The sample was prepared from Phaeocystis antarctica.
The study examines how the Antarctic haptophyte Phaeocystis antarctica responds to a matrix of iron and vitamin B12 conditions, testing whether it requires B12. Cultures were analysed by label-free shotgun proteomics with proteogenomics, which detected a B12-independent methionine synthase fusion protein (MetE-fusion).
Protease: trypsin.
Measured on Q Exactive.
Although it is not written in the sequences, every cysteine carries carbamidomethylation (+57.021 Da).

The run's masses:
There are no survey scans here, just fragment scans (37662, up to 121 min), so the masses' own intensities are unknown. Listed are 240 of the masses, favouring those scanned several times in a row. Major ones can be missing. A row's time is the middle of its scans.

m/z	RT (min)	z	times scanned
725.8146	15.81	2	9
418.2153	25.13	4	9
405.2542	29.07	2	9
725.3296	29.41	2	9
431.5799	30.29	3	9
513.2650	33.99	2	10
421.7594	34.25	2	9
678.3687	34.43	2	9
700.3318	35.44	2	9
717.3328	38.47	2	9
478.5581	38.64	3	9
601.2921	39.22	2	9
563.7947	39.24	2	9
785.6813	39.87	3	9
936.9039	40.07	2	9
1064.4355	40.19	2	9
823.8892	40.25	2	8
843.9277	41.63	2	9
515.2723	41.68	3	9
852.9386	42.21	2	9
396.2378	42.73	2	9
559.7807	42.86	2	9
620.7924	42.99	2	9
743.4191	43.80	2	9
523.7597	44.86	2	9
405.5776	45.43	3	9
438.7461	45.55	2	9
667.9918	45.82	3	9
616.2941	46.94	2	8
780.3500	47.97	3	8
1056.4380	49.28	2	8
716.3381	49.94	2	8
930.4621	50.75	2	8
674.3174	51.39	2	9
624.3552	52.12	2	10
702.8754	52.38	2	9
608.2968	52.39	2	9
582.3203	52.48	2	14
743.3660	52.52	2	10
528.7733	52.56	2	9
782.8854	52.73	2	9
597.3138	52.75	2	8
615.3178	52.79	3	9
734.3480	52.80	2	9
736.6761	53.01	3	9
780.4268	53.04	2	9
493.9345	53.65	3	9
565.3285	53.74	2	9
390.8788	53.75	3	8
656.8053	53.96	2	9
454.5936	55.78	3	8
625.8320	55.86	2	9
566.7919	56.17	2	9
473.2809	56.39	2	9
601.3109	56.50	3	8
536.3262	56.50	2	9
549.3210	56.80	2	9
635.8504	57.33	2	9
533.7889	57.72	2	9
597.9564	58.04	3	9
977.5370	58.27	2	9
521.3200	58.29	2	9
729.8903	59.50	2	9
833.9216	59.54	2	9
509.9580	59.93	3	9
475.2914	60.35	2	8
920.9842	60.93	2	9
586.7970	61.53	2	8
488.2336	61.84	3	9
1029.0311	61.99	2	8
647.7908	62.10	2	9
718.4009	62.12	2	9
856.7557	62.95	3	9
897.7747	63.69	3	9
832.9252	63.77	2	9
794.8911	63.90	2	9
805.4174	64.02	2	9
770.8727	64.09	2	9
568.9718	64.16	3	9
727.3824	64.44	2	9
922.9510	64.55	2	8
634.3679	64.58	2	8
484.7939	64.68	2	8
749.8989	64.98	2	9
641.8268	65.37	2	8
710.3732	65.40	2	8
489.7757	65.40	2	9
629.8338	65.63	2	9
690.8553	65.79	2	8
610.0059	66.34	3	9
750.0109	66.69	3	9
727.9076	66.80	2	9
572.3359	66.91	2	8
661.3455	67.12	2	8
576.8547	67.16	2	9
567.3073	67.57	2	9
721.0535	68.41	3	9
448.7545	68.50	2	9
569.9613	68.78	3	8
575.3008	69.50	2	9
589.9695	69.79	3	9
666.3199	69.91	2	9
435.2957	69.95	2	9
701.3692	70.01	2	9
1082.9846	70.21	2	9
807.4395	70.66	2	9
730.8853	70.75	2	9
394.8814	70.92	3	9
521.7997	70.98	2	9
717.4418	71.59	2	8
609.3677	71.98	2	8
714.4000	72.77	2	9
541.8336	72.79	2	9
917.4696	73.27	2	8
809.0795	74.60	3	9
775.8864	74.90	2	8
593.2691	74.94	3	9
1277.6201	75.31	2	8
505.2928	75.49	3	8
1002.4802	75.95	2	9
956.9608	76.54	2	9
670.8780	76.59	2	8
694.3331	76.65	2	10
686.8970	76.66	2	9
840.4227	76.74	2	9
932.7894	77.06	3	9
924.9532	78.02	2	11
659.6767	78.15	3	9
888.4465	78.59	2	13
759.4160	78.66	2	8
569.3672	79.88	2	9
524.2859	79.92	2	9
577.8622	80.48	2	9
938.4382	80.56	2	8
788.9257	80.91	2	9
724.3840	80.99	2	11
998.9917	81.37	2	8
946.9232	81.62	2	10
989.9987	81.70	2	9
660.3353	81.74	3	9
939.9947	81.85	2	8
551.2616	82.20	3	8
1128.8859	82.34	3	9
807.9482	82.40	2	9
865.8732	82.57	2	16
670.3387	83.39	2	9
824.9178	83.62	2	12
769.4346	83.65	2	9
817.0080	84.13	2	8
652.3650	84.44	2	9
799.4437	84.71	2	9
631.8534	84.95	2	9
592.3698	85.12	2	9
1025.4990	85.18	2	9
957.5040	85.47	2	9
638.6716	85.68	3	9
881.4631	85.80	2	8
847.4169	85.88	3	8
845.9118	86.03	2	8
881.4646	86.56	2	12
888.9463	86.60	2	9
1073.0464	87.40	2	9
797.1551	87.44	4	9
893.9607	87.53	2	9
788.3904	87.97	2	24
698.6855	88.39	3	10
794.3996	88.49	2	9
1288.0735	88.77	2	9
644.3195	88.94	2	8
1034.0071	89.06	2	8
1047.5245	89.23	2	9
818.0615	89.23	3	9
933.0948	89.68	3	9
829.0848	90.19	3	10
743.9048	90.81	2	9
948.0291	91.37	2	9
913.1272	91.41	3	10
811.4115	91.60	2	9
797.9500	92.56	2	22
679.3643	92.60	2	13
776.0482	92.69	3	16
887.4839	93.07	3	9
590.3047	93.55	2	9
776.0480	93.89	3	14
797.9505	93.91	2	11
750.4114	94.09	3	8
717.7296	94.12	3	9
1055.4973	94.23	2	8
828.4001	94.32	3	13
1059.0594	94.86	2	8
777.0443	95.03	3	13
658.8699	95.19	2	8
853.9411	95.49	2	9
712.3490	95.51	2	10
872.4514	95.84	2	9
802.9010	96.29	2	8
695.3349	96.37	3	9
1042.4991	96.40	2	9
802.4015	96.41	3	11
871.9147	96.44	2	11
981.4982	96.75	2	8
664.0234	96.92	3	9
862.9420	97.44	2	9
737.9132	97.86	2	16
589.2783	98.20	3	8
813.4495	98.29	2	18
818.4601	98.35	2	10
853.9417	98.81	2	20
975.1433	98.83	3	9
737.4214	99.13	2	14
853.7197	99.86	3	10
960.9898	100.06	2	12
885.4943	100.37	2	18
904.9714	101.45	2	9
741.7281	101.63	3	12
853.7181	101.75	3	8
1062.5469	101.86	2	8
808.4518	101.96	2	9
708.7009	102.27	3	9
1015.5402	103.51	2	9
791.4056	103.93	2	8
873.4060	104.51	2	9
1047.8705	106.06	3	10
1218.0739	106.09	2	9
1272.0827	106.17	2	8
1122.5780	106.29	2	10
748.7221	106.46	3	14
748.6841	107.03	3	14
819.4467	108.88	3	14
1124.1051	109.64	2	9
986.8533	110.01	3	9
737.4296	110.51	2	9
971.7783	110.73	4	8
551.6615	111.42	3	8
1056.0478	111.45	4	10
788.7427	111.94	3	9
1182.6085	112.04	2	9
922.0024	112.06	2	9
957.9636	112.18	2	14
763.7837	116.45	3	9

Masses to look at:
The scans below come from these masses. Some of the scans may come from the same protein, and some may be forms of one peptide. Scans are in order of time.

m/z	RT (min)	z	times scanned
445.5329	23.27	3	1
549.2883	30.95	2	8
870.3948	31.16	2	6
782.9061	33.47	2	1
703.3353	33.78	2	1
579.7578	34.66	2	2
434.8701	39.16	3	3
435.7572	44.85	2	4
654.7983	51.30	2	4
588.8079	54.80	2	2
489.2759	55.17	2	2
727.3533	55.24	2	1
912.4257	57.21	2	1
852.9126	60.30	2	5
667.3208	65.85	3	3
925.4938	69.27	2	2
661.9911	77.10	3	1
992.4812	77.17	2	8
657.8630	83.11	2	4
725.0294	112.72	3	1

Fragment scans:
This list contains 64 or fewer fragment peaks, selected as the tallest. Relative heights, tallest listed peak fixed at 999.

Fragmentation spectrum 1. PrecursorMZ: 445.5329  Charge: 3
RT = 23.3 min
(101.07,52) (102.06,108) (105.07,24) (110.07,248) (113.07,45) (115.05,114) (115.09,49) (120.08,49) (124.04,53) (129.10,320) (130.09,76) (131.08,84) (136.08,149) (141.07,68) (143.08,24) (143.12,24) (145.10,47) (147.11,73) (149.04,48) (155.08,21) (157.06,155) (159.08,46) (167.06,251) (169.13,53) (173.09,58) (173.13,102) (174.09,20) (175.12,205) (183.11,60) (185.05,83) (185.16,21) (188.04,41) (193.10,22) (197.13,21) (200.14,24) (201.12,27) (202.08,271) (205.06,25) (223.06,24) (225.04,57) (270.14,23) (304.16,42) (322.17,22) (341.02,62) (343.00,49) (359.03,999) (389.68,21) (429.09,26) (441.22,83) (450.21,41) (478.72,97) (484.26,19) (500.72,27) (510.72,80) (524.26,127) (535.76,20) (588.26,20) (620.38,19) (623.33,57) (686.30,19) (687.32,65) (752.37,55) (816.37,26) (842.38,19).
Ranked matches:
* SNLGM[Oxidation]EVM[Oxidation]HER (99%)
Protein: Photosystem II protein D1 (psbA, G9FI60)
Fragment annotation: 102.06 -> imm. E | 110.07 -> imm. H | 174.09 -> a2 | 175.12 -> y1 | 185.05 -> b2-NH3 | 202.08 -> b2 | 304.16 -> y2 | 441.22 -> y3 | 478.72 -> y8-CH4SO^2 | 510.72 -> y8^2 | 524.26 -> y4-CH4SO | 588.26 -> y4 | 623.33 -> y5-CH4SO | 687.32 -> y5 | 752.37 -> y6-CH4SO | 816.37 -> y6

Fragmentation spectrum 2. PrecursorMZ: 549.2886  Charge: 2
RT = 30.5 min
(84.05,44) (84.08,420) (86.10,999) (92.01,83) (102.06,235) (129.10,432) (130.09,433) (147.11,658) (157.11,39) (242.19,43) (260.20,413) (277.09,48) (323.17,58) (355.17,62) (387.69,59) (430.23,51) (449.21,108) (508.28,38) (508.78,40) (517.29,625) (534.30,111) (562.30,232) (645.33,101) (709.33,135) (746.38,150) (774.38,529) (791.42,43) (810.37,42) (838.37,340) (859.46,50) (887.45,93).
Ranked matches: no reliable match

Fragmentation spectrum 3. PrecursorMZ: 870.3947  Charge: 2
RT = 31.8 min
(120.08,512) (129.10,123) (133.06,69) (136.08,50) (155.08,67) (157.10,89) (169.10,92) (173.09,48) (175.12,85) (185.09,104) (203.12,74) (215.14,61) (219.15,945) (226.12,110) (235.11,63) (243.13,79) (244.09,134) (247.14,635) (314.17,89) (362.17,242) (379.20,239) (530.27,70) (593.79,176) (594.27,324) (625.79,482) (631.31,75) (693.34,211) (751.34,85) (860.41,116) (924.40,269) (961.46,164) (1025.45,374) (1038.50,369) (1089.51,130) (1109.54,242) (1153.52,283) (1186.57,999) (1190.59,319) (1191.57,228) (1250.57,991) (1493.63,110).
Ranked matches:
* FVDQPGATACVGGM[Oxidation]TGR (99%)
Protein: RRM domain-containing protein (PANT1444_LOCUS18097, A0A7S0HYH2)
Fragment annotation: 120.08 -> imm. F | 129.10 -> int VG-CO | 155.08 -> int PG | 157.10 -> int VG | 173.09 -> int AT | 175.12 -> y1 | 219.15 -> a2 | 226.12 -> int QP | 244.09 -> int DQ | 247.14 -> b2 | 362.17 -> b3 | 530.27 -> y6-CH4SO | 593.79 -> y13-CH4SO^2 | 594.27 -> y6 | 625.79 -> y13^2 | 693.34 -> y7 | 860.41 -> y9-CH4SO | 924.40 -> y9 | 961.46 -> y10-CH4SO | 1025.45 -> y10 | 1089.51 -> y12-CH4SO | 1153.52 -> y12 | 1186.57 -> y13-CH4SO | 1250.57 -> y13 | 1493.63 -> y15

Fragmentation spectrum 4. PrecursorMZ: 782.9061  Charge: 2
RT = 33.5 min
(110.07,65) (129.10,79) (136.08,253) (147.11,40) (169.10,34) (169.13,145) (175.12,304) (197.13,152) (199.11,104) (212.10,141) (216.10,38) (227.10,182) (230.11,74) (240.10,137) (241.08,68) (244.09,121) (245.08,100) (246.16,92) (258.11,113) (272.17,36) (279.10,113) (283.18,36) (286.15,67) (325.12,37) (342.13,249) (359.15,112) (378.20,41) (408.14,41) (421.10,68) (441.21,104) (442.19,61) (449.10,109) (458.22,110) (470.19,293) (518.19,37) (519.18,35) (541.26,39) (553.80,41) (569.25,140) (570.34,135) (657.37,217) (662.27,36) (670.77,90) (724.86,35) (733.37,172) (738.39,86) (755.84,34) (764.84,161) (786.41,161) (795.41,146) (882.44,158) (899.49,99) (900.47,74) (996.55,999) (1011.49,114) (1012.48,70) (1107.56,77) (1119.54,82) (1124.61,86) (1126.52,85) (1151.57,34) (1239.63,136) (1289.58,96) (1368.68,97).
Ranked matches:
* VPEDQPIESPQVAR (99%)
Protein: Protein translocase subunit SecA (PANT1444_LOCUS21995, A0A7S0NGF1)
Fragment annotation: 169.13 -> a2 | 175.12 -> y1 | 197.13 -> b2 | 199.11 -> int PE-CO | 216.10 -> int DQ-CO | 227.10 -> int PE | 244.09 -> int DQ | 245.08 -> int ED | 246.16 -> y2 | 342.13 -> int PED | 441.21 -> b4 | 470.19 -> int PEDQ | 541.26 -> a5 | 553.80 -> y10-H2O^2 | 569.25 -> b5 | 570.34 -> y5 | 657.37 -> y6 | 724.86 -> y13-NH3^2 | 733.37 -> y13^2 | 786.41 -> y7 | 899.49 -> y8 | 996.55 -> y9 | 1107.56 -> y10-NH3 | 1124.61 -> y10 | 1239.63 -> y11 | 1368.68 -> y12

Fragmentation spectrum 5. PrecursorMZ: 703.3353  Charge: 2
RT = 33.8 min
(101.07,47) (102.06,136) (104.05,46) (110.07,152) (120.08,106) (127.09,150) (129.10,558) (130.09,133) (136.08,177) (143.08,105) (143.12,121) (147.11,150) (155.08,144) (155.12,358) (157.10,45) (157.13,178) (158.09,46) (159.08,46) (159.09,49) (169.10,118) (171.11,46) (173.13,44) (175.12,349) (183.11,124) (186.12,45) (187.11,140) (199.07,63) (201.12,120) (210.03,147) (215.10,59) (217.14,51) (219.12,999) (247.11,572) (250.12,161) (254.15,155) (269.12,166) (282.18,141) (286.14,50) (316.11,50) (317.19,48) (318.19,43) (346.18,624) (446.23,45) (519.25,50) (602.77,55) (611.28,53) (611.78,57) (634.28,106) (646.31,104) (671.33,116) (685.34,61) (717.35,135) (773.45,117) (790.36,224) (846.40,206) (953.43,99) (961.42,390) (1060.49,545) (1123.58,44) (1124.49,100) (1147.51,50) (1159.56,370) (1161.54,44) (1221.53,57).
Ranked matches:
* ALPGNYGVDETNR (90%)
Protein: Uncharacterized protein (PANT1444_LOCUS21283, A0A7S0I5K1)
Fragment annotation: 102.06 -> imm. E | 136.08 -> imm. Y | 157.13 -> a2 | 158.09 -> y1-NH3 | 175.12 -> y1 | 282.18 -> b3 | 519.25 -> y4 | 602.77 -> y11-NH3^2 | 611.28 -> y11^2 | 611.78 -> y11^2 isotope | 634.28 -> y5 | 790.36 -> y7 | 953.43 -> y8 | 1124.49 -> y10 | 1221.53 -> y11

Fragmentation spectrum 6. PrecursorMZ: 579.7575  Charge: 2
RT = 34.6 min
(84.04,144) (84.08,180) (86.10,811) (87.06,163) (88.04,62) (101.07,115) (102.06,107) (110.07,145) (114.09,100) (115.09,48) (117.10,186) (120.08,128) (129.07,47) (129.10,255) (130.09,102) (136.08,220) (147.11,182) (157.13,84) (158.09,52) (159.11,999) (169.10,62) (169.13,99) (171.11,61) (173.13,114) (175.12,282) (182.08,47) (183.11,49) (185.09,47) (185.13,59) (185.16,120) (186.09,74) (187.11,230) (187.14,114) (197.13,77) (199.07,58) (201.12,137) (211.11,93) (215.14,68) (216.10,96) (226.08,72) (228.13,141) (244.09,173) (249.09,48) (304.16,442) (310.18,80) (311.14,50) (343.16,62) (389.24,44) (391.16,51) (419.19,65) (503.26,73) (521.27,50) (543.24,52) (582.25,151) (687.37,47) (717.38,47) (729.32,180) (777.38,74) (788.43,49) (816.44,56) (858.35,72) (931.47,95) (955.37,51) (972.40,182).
Ranked matches:
* SVNEFYDER (99%)
Protein: MGS-like domain-containing protein (PANT1444_LOCUS1874, A0A7S0DZE2)
Fragment annotation: 84.04 -> imm. E-H2O | 87.06 -> imm. N | 88.04 -> imm. D | 102.06 -> imm. E | 120.08 -> imm. F | 136.08 -> imm. Y | 158.09 -> y1-NH3 | 159.11 -> a2 | 169.10 -> b2-H2O | 175.12 -> y1 | 187.11 -> b2 | 304.16 -> y2 | 343.16 -> int VNE | 391.16 -> int NEF | 419.19 -> y3 | 582.25 -> y4 | 729.32 -> y5 | 955.37 -> y7-NH3 | 972.40 -> y7

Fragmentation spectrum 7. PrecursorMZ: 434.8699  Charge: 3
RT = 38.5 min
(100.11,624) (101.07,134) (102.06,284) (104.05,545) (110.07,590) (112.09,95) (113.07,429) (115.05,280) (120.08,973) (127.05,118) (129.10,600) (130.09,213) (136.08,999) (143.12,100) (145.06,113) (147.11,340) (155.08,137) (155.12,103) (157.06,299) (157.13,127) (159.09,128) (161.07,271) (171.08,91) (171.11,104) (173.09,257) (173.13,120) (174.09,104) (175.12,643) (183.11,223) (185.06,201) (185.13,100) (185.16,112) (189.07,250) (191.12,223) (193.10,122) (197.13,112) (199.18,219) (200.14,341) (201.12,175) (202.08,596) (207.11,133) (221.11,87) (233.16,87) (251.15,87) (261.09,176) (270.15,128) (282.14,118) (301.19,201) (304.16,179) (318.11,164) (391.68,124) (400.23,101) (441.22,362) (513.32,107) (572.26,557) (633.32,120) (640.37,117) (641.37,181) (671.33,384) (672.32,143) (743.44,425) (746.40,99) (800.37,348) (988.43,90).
Compared with scan 1, the neutral mass is about 31.99 Da lighter. Recurring here: scan 1's b2, y1, y2 and y3.
Ranked matches:
* SNLGMEVMHER (99%)
Protein: Photosystem II protein D1 (psbA, G9FI60)
Fragment annotation: 102.06 -> imm. E | 104.05 -> imm. M | 110.07 -> imm. H | 112.09 -> imm. R-NH3 | 174.09 -> a2 | 175.12 -> y1 | 185.06 -> b2-NH3 | 202.08 -> b2 | 221.11 -> y3^2 | 304.16 -> y2 | 318.11 -> int GME | 391.68 -> y6-H2O^2 | 441.22 -> y3 | 572.26 -> y4 | 671.33 -> y5 | 800.37 -> y6 | 988.43 -> y8

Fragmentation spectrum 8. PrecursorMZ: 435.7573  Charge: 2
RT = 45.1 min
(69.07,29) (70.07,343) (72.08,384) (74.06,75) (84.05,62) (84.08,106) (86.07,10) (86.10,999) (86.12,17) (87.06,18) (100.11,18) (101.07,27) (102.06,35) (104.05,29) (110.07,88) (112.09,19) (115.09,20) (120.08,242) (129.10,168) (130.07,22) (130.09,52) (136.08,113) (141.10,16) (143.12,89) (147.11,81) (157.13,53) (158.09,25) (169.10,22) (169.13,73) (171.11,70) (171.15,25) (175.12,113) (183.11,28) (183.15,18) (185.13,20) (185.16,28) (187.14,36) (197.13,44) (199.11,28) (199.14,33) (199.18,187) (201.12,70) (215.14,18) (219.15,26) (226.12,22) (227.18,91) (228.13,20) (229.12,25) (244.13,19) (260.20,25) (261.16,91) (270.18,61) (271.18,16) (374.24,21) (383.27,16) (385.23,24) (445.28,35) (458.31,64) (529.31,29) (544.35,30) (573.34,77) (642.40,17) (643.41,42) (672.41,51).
Ranked matches: none found

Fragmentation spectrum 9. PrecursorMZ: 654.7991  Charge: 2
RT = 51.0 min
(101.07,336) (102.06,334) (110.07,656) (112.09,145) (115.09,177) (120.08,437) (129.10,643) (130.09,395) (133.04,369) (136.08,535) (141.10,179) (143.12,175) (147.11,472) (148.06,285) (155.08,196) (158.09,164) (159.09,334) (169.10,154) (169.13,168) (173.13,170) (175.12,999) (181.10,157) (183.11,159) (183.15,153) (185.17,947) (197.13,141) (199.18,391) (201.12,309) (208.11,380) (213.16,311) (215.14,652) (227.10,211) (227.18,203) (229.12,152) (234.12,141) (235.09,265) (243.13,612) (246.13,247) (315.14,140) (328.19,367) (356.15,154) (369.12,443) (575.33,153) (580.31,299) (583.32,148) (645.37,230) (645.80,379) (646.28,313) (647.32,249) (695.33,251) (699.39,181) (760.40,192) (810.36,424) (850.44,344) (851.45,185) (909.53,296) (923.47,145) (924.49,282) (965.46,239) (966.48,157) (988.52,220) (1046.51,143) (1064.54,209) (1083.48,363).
Ranked matches:
* QPCIDDYIER (99%)
Protein: MGS-like domain-containing protein (PANT1444_LOCUS1874, A0A7S0DZE2)
Fragment annotation: 101.07 -> a1 | 102.06 -> imm. E | 112.09 -> imm. R-NH3 | 133.04 -> imm. C(cam) | 136.08 -> imm. Y | 158.09 -> y1-NH3 | 175.12 -> y1 | 208.11 -> b2-H2O | 369.12 -> b3-NH3 | 580.31 -> y4 | 645.80 -> precursor-H2O^2 | 646.28 -> precursor-NH3^2 | 695.33 -> y5 | 810.36 -> y6 | 1083.48 -> y8

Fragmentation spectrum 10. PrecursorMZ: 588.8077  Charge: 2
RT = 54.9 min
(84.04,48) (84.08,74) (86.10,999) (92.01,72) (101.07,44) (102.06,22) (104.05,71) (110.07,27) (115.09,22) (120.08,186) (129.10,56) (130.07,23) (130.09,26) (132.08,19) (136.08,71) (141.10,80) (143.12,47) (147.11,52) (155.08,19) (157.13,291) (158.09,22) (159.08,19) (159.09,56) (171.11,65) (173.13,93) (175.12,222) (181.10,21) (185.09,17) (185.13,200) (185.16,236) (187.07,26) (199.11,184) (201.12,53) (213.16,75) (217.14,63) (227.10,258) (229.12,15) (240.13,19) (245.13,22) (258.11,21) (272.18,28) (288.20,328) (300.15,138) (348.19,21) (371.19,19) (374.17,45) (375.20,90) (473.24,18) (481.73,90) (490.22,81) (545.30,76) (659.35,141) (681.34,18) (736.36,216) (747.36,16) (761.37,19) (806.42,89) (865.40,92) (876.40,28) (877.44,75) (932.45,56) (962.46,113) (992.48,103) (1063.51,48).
Ranked matches: no confident match

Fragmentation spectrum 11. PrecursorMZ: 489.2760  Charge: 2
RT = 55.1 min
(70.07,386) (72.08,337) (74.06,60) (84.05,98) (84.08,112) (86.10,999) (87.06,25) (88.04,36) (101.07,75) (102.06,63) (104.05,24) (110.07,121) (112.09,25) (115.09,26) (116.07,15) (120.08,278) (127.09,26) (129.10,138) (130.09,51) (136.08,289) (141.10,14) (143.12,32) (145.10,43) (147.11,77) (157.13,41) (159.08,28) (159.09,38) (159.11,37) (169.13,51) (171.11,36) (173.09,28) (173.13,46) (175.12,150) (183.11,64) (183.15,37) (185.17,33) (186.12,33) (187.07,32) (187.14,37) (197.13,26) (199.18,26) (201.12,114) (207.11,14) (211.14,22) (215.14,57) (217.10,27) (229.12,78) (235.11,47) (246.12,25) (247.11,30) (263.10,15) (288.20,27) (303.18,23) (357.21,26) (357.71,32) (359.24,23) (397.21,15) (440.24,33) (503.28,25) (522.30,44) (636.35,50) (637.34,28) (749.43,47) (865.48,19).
Ranked matches:
* LDLNYAIR (99%)
Protein: MGS-like domain-containing protein (PANT1444_LOCUS1874, A0A7S0DZE2)
Fragment annotation: 86.10 -> imm. L/I | 87.06 -> imm. N | 88.04 -> imm. D | 112.09 -> imm. R-NH3 | 136.08 -> imm. Y | 175.12 -> y1 | 201.12 -> a2 | 229.12 -> b2 | 288.20 -> y2 | 359.24 -> y3 | 522.30 -> y4 | 636.35 -> y5 | 749.43 -> y6

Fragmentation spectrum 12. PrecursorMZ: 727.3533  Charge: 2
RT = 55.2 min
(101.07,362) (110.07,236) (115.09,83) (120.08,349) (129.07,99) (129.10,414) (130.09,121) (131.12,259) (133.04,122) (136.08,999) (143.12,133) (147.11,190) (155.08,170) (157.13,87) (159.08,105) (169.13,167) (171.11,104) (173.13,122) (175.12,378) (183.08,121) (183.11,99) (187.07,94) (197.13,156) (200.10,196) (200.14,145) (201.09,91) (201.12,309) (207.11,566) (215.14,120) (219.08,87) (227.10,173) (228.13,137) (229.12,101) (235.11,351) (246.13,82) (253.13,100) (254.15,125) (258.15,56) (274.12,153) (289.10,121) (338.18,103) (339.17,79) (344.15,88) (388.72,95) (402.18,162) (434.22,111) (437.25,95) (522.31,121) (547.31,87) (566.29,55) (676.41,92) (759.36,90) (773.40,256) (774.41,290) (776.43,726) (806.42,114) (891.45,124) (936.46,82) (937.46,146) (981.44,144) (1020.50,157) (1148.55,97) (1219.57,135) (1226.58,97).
Ranked matches:
* AYAQEDPLEVYR (99%)
Protein: Protein translocase subunit SecA (PANT1444_LOCUS21995, A0A7S0NGF1)
Fragment annotation: 101.07 -> imm. Q | 136.08 -> imm. Y | 175.12 -> y1 | 207.11 -> a2 | 235.11 -> b2 | 338.18 -> y2 | 388.72 -> y6^2 | 437.25 -> y3 | 566.29 -> y4 | 776.43 -> y6 | 891.45 -> y7 | 1020.50 -> y8 | 1148.55 -> y9 | 1219.57 -> y10

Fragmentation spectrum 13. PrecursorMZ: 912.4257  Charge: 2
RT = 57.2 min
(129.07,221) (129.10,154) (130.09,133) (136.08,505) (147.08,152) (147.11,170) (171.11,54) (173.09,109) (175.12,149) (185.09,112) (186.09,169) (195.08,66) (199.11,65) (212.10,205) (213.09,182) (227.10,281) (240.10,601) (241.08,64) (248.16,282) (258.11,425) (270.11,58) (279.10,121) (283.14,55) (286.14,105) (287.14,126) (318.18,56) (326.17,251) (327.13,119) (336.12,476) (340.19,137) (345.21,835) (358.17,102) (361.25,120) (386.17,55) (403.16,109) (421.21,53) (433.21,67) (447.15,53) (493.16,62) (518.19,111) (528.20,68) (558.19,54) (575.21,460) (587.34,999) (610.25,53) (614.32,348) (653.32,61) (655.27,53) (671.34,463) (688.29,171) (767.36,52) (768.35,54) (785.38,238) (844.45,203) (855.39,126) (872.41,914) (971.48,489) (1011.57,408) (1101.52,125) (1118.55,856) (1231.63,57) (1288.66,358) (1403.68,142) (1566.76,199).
Ranked matches:
* EQYDGLFVSNGPGDPTK (99%)
Protein: carbamoyl-phosphate synthase (glutamine-hydrolyzing) (PANT1444_LOCUS1855, A0A7S0DZH7)
Fragment annotation: 129.10 -> y1-H2O | 130.09 -> y1-NH3 | 136.08 -> imm. Y | 147.11 -> y1 | 171.11 -> int GL | 185.09 -> int DP-CO | 199.11 -> int PT | 212.10 -> int GPG | 213.09 -> int DP | 240.10 -> b2-H2O | 241.08 -> b2-NH3 | 248.16 -> y2 | 258.11 -> b2 | 270.11 -> int PGD | 279.10 -> int YD | 286.14 -> int DGL | 318.18 -> int GLF | 327.13 -> int GPGD | 336.12 -> int YDG | 345.21 -> y3 | 403.16 -> b3-H2O | 433.21 -> int DGLF | 518.19 -> b4-H2O | 575.21 -> b5-H2O | 614.32 -> y6 | 653.32 -> y7-H2O | 671.34 -> y7 | 688.29 -> b6-H2O | 767.36 -> y8-H2O | 768.35 -> y8-NH3 | 785.38 -> y8 | 855.39 -> y9-NH3 | 872.41 -> y9 | 971.48 -> y10 | 1101.52 -> y11-NH3 | 1118.55 -> y11 | 1231.63 -> y12 | 1288.66 -> y13 | 1403.68 -> y14 | 1566.76 -> y15
Likely interfering peptide: TANAEANPNAM[Oxidation]ETDEM[Oxidation]PDLVPEITK [z=3] - 173.09 -> b2 | 287.14 -> b3 | 358.17 -> b4 | 361.25 -> y3 | 587.34 -> y5 | 1011.57 -> y9

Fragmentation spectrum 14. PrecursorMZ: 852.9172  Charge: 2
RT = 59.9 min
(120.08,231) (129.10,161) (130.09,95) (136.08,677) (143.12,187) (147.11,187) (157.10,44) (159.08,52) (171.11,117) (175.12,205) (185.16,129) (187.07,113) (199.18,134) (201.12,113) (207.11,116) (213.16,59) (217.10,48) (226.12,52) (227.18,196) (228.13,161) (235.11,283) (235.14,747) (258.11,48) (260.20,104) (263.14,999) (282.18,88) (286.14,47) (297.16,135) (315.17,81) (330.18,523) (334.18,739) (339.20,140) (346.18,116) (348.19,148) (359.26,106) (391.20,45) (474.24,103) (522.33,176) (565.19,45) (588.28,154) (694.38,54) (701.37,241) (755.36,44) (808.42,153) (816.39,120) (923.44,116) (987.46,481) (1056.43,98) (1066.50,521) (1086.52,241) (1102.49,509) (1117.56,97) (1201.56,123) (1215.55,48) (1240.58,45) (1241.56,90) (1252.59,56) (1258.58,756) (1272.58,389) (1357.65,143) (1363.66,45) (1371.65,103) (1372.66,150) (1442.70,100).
Ranked matches:
* FSLVGVDGNDINQGNR (99%)
Protein: Calponin-homology (CH) domain-containing protein (PANT1444_LOCUS3014, A0A7S0E3N6)
Fragment annotation: 120.08 -> imm. F | 175.12 -> y1 | 207.11 -> a2 | 217.10 -> b2-H2O | 235.11 -> b2 | 330.18 -> b3-H2O | 346.18 -> y3 | 348.19 -> b3 | 474.24 -> y4 | 588.28 -> y5 | 701.37 -> y6 | 816.39 -> y7 | 987.46 -> y9 | 1102.49 -> y10 | 1117.56 -> b11 | 1201.56 -> y11 | 1258.58 -> y12 | 1357.65 -> y13

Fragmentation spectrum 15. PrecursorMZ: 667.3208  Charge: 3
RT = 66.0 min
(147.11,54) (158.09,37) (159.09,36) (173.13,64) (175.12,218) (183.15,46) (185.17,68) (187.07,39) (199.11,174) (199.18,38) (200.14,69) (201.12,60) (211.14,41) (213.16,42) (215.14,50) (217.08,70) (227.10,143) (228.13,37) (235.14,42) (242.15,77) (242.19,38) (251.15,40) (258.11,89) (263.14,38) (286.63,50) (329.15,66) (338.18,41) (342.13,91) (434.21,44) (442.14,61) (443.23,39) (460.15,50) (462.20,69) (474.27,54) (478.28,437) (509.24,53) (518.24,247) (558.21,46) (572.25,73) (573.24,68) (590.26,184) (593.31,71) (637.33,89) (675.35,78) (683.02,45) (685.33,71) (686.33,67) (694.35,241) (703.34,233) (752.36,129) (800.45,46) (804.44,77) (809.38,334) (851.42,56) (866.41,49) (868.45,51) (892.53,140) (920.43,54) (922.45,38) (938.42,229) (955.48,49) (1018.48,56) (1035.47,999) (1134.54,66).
Ranked matches:
* LQGGSM[Oxidation]IYVPEDTDGFVR (99%)
Protein: CobW C-terminal domain-containing protein (PANT1444_LOCUS19898, A0A7S0NEY4)
Fragment annotation: 158.09 -> y1-NH3 | 175.12 -> y1 | 199.11 -> int PE-CO | 217.08 -> int DT | 227.10 -> int PE | 235.14 -> int YV-CO | 242.15 -> b2 | 263.14 -> int YV | 338.18 -> b4-H2O | 342.13 -> int PED | 478.28 -> y4 | 509.24 -> y9-H2O^2 | 518.24 -> y9^2 | 558.21 -> int PEDTD | 572.25 -> b6-H2O | 573.24 -> b6-NH3 | 590.26 -> b6 | 593.31 -> y5 | 675.35 -> a7 | 685.33 -> b7-H2O | 686.33 -> b7-NH3 | 694.35 -> y6 | 703.34 -> b7 | 809.38 -> y7 | 866.41 -> b8 | 938.42 -> y8 | 1035.47 -> y9 | 1134.54 -> y10

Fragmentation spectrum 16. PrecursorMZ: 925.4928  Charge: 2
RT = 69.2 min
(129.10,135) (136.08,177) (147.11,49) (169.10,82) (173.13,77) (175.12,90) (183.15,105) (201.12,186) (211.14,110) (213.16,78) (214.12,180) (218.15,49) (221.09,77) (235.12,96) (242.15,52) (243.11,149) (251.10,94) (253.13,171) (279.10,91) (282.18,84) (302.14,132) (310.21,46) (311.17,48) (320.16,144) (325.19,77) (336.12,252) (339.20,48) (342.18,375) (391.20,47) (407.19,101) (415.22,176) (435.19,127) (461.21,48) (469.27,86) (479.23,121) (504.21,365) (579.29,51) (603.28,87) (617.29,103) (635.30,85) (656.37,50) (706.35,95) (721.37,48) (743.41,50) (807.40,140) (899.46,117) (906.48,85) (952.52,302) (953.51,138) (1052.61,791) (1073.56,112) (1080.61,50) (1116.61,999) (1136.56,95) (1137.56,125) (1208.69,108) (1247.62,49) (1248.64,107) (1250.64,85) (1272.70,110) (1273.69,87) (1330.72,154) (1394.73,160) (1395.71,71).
Ranked matches:
* LSVDYGVPLVTNM[Oxidation]QVAK (99%)
Protein: MGS-like domain-containing protein (PANT1444_LOCUS1874, A0A7S0DZE2)
Fragment annotation: 129.10 -> y1-H2O | 136.08 -> imm. Y | 147.11 -> y1 | 173.13 -> a2 | 201.12 -> b2 | 218.15 -> y2 | 282.18 -> b3-H2O | 302.14 -> int SVD | 310.21 -> int VPL | 320.16 -> int YGV | 336.12 -> int DYG | 415.22 -> b4 | 435.19 -> int VDYG | 617.29 -> b6-H2O | 635.30 -> b6 | 706.35 -> y6 | 743.41 -> y7-CH4SO | 807.40 -> y7 | 906.48 -> y8 | 1052.61 -> y10-CH4SO | 1116.61 -> y10 | 1208.69 -> y12-CH4SO | 1272.70 -> y12

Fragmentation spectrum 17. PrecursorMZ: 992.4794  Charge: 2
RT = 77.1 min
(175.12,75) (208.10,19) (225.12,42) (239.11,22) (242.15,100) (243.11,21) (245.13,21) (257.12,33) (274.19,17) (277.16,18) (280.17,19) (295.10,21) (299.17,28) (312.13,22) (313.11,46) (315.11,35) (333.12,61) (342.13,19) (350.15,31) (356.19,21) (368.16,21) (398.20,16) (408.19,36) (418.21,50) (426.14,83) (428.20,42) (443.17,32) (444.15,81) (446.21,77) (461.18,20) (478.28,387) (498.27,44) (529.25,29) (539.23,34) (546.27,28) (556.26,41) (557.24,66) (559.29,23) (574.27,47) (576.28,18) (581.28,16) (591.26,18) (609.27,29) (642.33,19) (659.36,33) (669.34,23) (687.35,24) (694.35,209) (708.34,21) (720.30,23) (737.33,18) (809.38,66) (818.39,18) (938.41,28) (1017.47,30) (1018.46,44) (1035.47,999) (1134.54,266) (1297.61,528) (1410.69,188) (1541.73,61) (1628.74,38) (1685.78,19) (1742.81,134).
Relative to scan 15, this peptide measures about 16.00 Da lighter. The peaks in common include that scan's b2, y1, y4, y6, y7, y9 and y10. Shifted by that mass: that scan's b6 to 574.27, b7 to 687.35.
Ranked matches:
* LQGGSMIYVPEDTDGFVR (99%)
Protein: CobW C-terminal domain-containing protein (PANT1444_LOCUS19898, A0A7S0NEY4)
Fragment annotation: 175.12 -> y1 | 225.12 -> b2-NH3 | 242.15 -> b2 | 243.11 -> int QGG | 245.13 -> int MI | 274.19 -> y2 | 277.16 -> int IY | 299.17 -> b3 | 333.12 -> int GGSM | 342.13 -> int PED | 356.19 -> b4 | 478.28 -> y4 | 546.27 -> a6 | 556.26 -> b6-H2O | 557.24 -> b6-NH3 | 574.27 -> b6 | 659.36 -> a7 | 669.34 -> b7-H2O | 687.35 -> b7 | 694.35 -> y6 | 809.38 -> y7 | 1017.47 -> y9-H2O | 1018.46 -> y9-NH3 | 1035.47 -> y9 | 1134.54 -> y10 | 1297.61 -> y11 | 1410.69 -> y12 | 1541.73 -> y13 | 1685.78 -> y15 | 1742.81 -> y16

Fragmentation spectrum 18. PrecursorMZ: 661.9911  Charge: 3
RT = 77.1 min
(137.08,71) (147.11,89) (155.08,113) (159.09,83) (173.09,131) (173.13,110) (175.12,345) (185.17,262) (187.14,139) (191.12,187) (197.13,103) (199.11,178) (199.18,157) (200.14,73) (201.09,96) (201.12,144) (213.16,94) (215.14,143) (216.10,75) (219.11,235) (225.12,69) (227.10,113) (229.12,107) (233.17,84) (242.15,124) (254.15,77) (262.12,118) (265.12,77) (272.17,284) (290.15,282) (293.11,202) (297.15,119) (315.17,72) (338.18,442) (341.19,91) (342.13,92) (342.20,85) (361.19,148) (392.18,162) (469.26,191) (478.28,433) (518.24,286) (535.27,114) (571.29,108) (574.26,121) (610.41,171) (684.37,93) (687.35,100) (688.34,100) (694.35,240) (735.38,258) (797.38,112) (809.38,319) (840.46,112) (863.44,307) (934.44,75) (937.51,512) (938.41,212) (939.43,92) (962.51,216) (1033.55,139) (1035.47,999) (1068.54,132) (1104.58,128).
Same neutral mass as scan 17, in a different charge state and at about the same time. Recurring here: that scan's b2, b6, b7, y1, y4, y6, y7 and y9.
Ranked matches:
* LQGGSMIYVPEDTDGFVR (99%)
Protein: CobW C-terminal domain-containing protein (PANT1444_LOCUS19898, A0A7S0NEY4)
Fragment annotation: 175.12 -> y1 | 225.12 -> b2-NH3 | 242.15 -> b2 | 297.15 -> y5^2 | 338.18 -> b4-H2O | 342.13 -> int PED | 478.28 -> y4 | 518.24 -> y9^2 | 574.26 -> b6 | 687.35 -> b7 | 694.35 -> y6 | 809.38 -> y7 | 1035.47 -> y9

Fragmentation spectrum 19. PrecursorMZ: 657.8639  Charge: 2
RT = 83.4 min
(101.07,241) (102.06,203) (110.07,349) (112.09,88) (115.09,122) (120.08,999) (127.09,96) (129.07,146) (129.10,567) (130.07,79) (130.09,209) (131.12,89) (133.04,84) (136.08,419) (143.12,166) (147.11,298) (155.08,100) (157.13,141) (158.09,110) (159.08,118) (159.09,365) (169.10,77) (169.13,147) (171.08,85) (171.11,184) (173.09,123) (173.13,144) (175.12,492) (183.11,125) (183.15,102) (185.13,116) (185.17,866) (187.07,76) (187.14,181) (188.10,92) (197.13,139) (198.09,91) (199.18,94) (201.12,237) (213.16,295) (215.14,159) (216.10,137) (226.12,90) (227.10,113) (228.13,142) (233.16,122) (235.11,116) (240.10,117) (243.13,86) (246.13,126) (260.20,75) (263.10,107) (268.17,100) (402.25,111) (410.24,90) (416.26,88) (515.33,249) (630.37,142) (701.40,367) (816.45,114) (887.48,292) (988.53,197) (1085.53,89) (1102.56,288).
Ranked matches:
* VINTWADILNR (99%)
Protein: Photosystem II protein D1 (psbA, G9FI60)
Fragment annotation: 112.09 -> imm. R-NH3 | 158.09 -> y1-NH3 | 159.09 -> imm. W | 175.12 -> y1 | 185.17 -> a2 | 213.16 -> b2 | 402.25 -> y3 | 410.24 -> b4-H2O | 515.33 -> y4 | 701.40 -> y6 | 887.48 -> y7 | 988.53 -> y8 | 1085.53 -> y9-NH3 | 1102.56 -> y9

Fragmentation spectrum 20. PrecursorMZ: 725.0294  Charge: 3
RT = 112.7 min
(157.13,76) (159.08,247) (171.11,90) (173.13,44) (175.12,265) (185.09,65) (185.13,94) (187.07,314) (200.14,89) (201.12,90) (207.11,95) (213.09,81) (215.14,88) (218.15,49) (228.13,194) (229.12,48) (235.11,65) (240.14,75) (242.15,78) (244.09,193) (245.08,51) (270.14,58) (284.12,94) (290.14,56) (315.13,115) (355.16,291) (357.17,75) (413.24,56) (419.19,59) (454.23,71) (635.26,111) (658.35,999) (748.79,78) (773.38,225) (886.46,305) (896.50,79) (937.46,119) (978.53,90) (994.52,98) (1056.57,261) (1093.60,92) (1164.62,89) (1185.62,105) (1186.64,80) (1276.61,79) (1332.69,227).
Ranked matches:
* DAIGAVQDAFEAVLDPEKER (99%)
Protein: Protein translocase subunit SecA (PANT1444_LOCUS21995, A0A7S0NGF1)
Fragment annotation: 157.13 -> int AI-CO | 159.08 -> a2 | 171.11 -> int IG | 175.12 -> y1 | 185.09 -> int DP-CO | 185.13 -> int AI | 187.07 -> b2 | 200.14 -> int VQ-CO | 201.12 -> int LD-CO | 213.09 -> int DP | 228.13 -> int VQ | 229.12 -> int LD | 242.15 -> int AIG | 244.09 -> int QD | 315.13 -> int QDA | 357.17 -> b4 | 413.24 -> int EAVL | 658.35 -> y5 | 773.38 -> y6 | 886.46 -> y7 | 937.46 -> y17^2 | 1056.57 -> y9 | 1185.62 -> y10 | 1332.69 -> y11

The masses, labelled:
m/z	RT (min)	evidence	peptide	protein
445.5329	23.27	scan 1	SNLGM[Oxidation]EVM[Oxidation]HER	psbA
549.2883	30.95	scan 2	unknown	-
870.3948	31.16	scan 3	FVDQPGATACVGGM[Oxidation]TGR	RRM domain-containing protein (A0A7S0HYH2)
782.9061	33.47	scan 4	VPEDQPIESPQVAR	Protein translocase subunit SecA (A0A7S0NGF1)
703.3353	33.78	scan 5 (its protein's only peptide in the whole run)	ALPGNYGVDETNR	Uncharacterized protein (A0A7S0I5K1) (rests on one peptide)
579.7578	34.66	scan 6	SVNEFYDER	MGS-like domain-containing protein (A0A7S0DZE2)
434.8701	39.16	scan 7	SNLGMEVMHER	psbA
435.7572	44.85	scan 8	unknown	-
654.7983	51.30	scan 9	QPCIDDYIER	MGS-like domain-containing protein (A0A7S0DZE2)
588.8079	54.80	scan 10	unknown	-
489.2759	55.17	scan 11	LDLNYAIR	MGS-like domain-containing protein (A0A7S0DZE2)
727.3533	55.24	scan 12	AYAQEDPLEVYR	Protein translocase subunit SecA (A0A7S0NGF1)
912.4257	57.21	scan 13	EQYDGLFVSNGPGDPTK	carbamoyl-phosphate synthase (glutamine-hydrolyzing) (A0A7S0DZH7)
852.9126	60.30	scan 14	FSLVGVDGNDINQGNR	Calponin-homology (CH) domain-containing protein (A0A7S0E3N6)
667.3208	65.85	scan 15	LQGGSM[Oxidation]IYVPEDTDGFVR	CobW C-terminal domain-containing protein (A0A7S0NEY4)
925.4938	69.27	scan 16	LSVDYGVPLVTNM[Oxidation]QVAK	MGS-like domain-containing protein (A0A7S0DZE2)
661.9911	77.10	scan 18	LQGGSMIYVPEDTDGFVR	CobW C-terminal domain-containing protein (A0A7S0NEY4)
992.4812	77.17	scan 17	LQGGSMIYVPEDTDGFVR	CobW C-terminal domain-containing protein (A0A7S0NEY4)
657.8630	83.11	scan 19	VINTWADILNR	psbA
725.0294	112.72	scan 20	DAIGAVQDAFEAVLDPEKER	Protein translocase subunit SecA (A0A7S0NGF1)

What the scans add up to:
- Scans 1, 7 and 19: 2 peptides of Photosystem II protein D1 (psbA, G9FI60). These scans cover residues 313-334 of its 360 residues.
- Scans 4, 12 and 20: 3 peptides of Protein translocase subunit SecA (PANT1444_LOCUS21995, A0A7S0NGF1). These scans cover residues 614-633, 698-711 and 879-890 of its 927 residues.
- Scans 6, 9, 11 and 16: 4 peptides of MGS-like domain-containing protein (PANT1444_LOCUS1874, A0A7S0DZE2). These scans cover residues 117-126, 143-150, 152-168 and 191-199 of its 204 residues.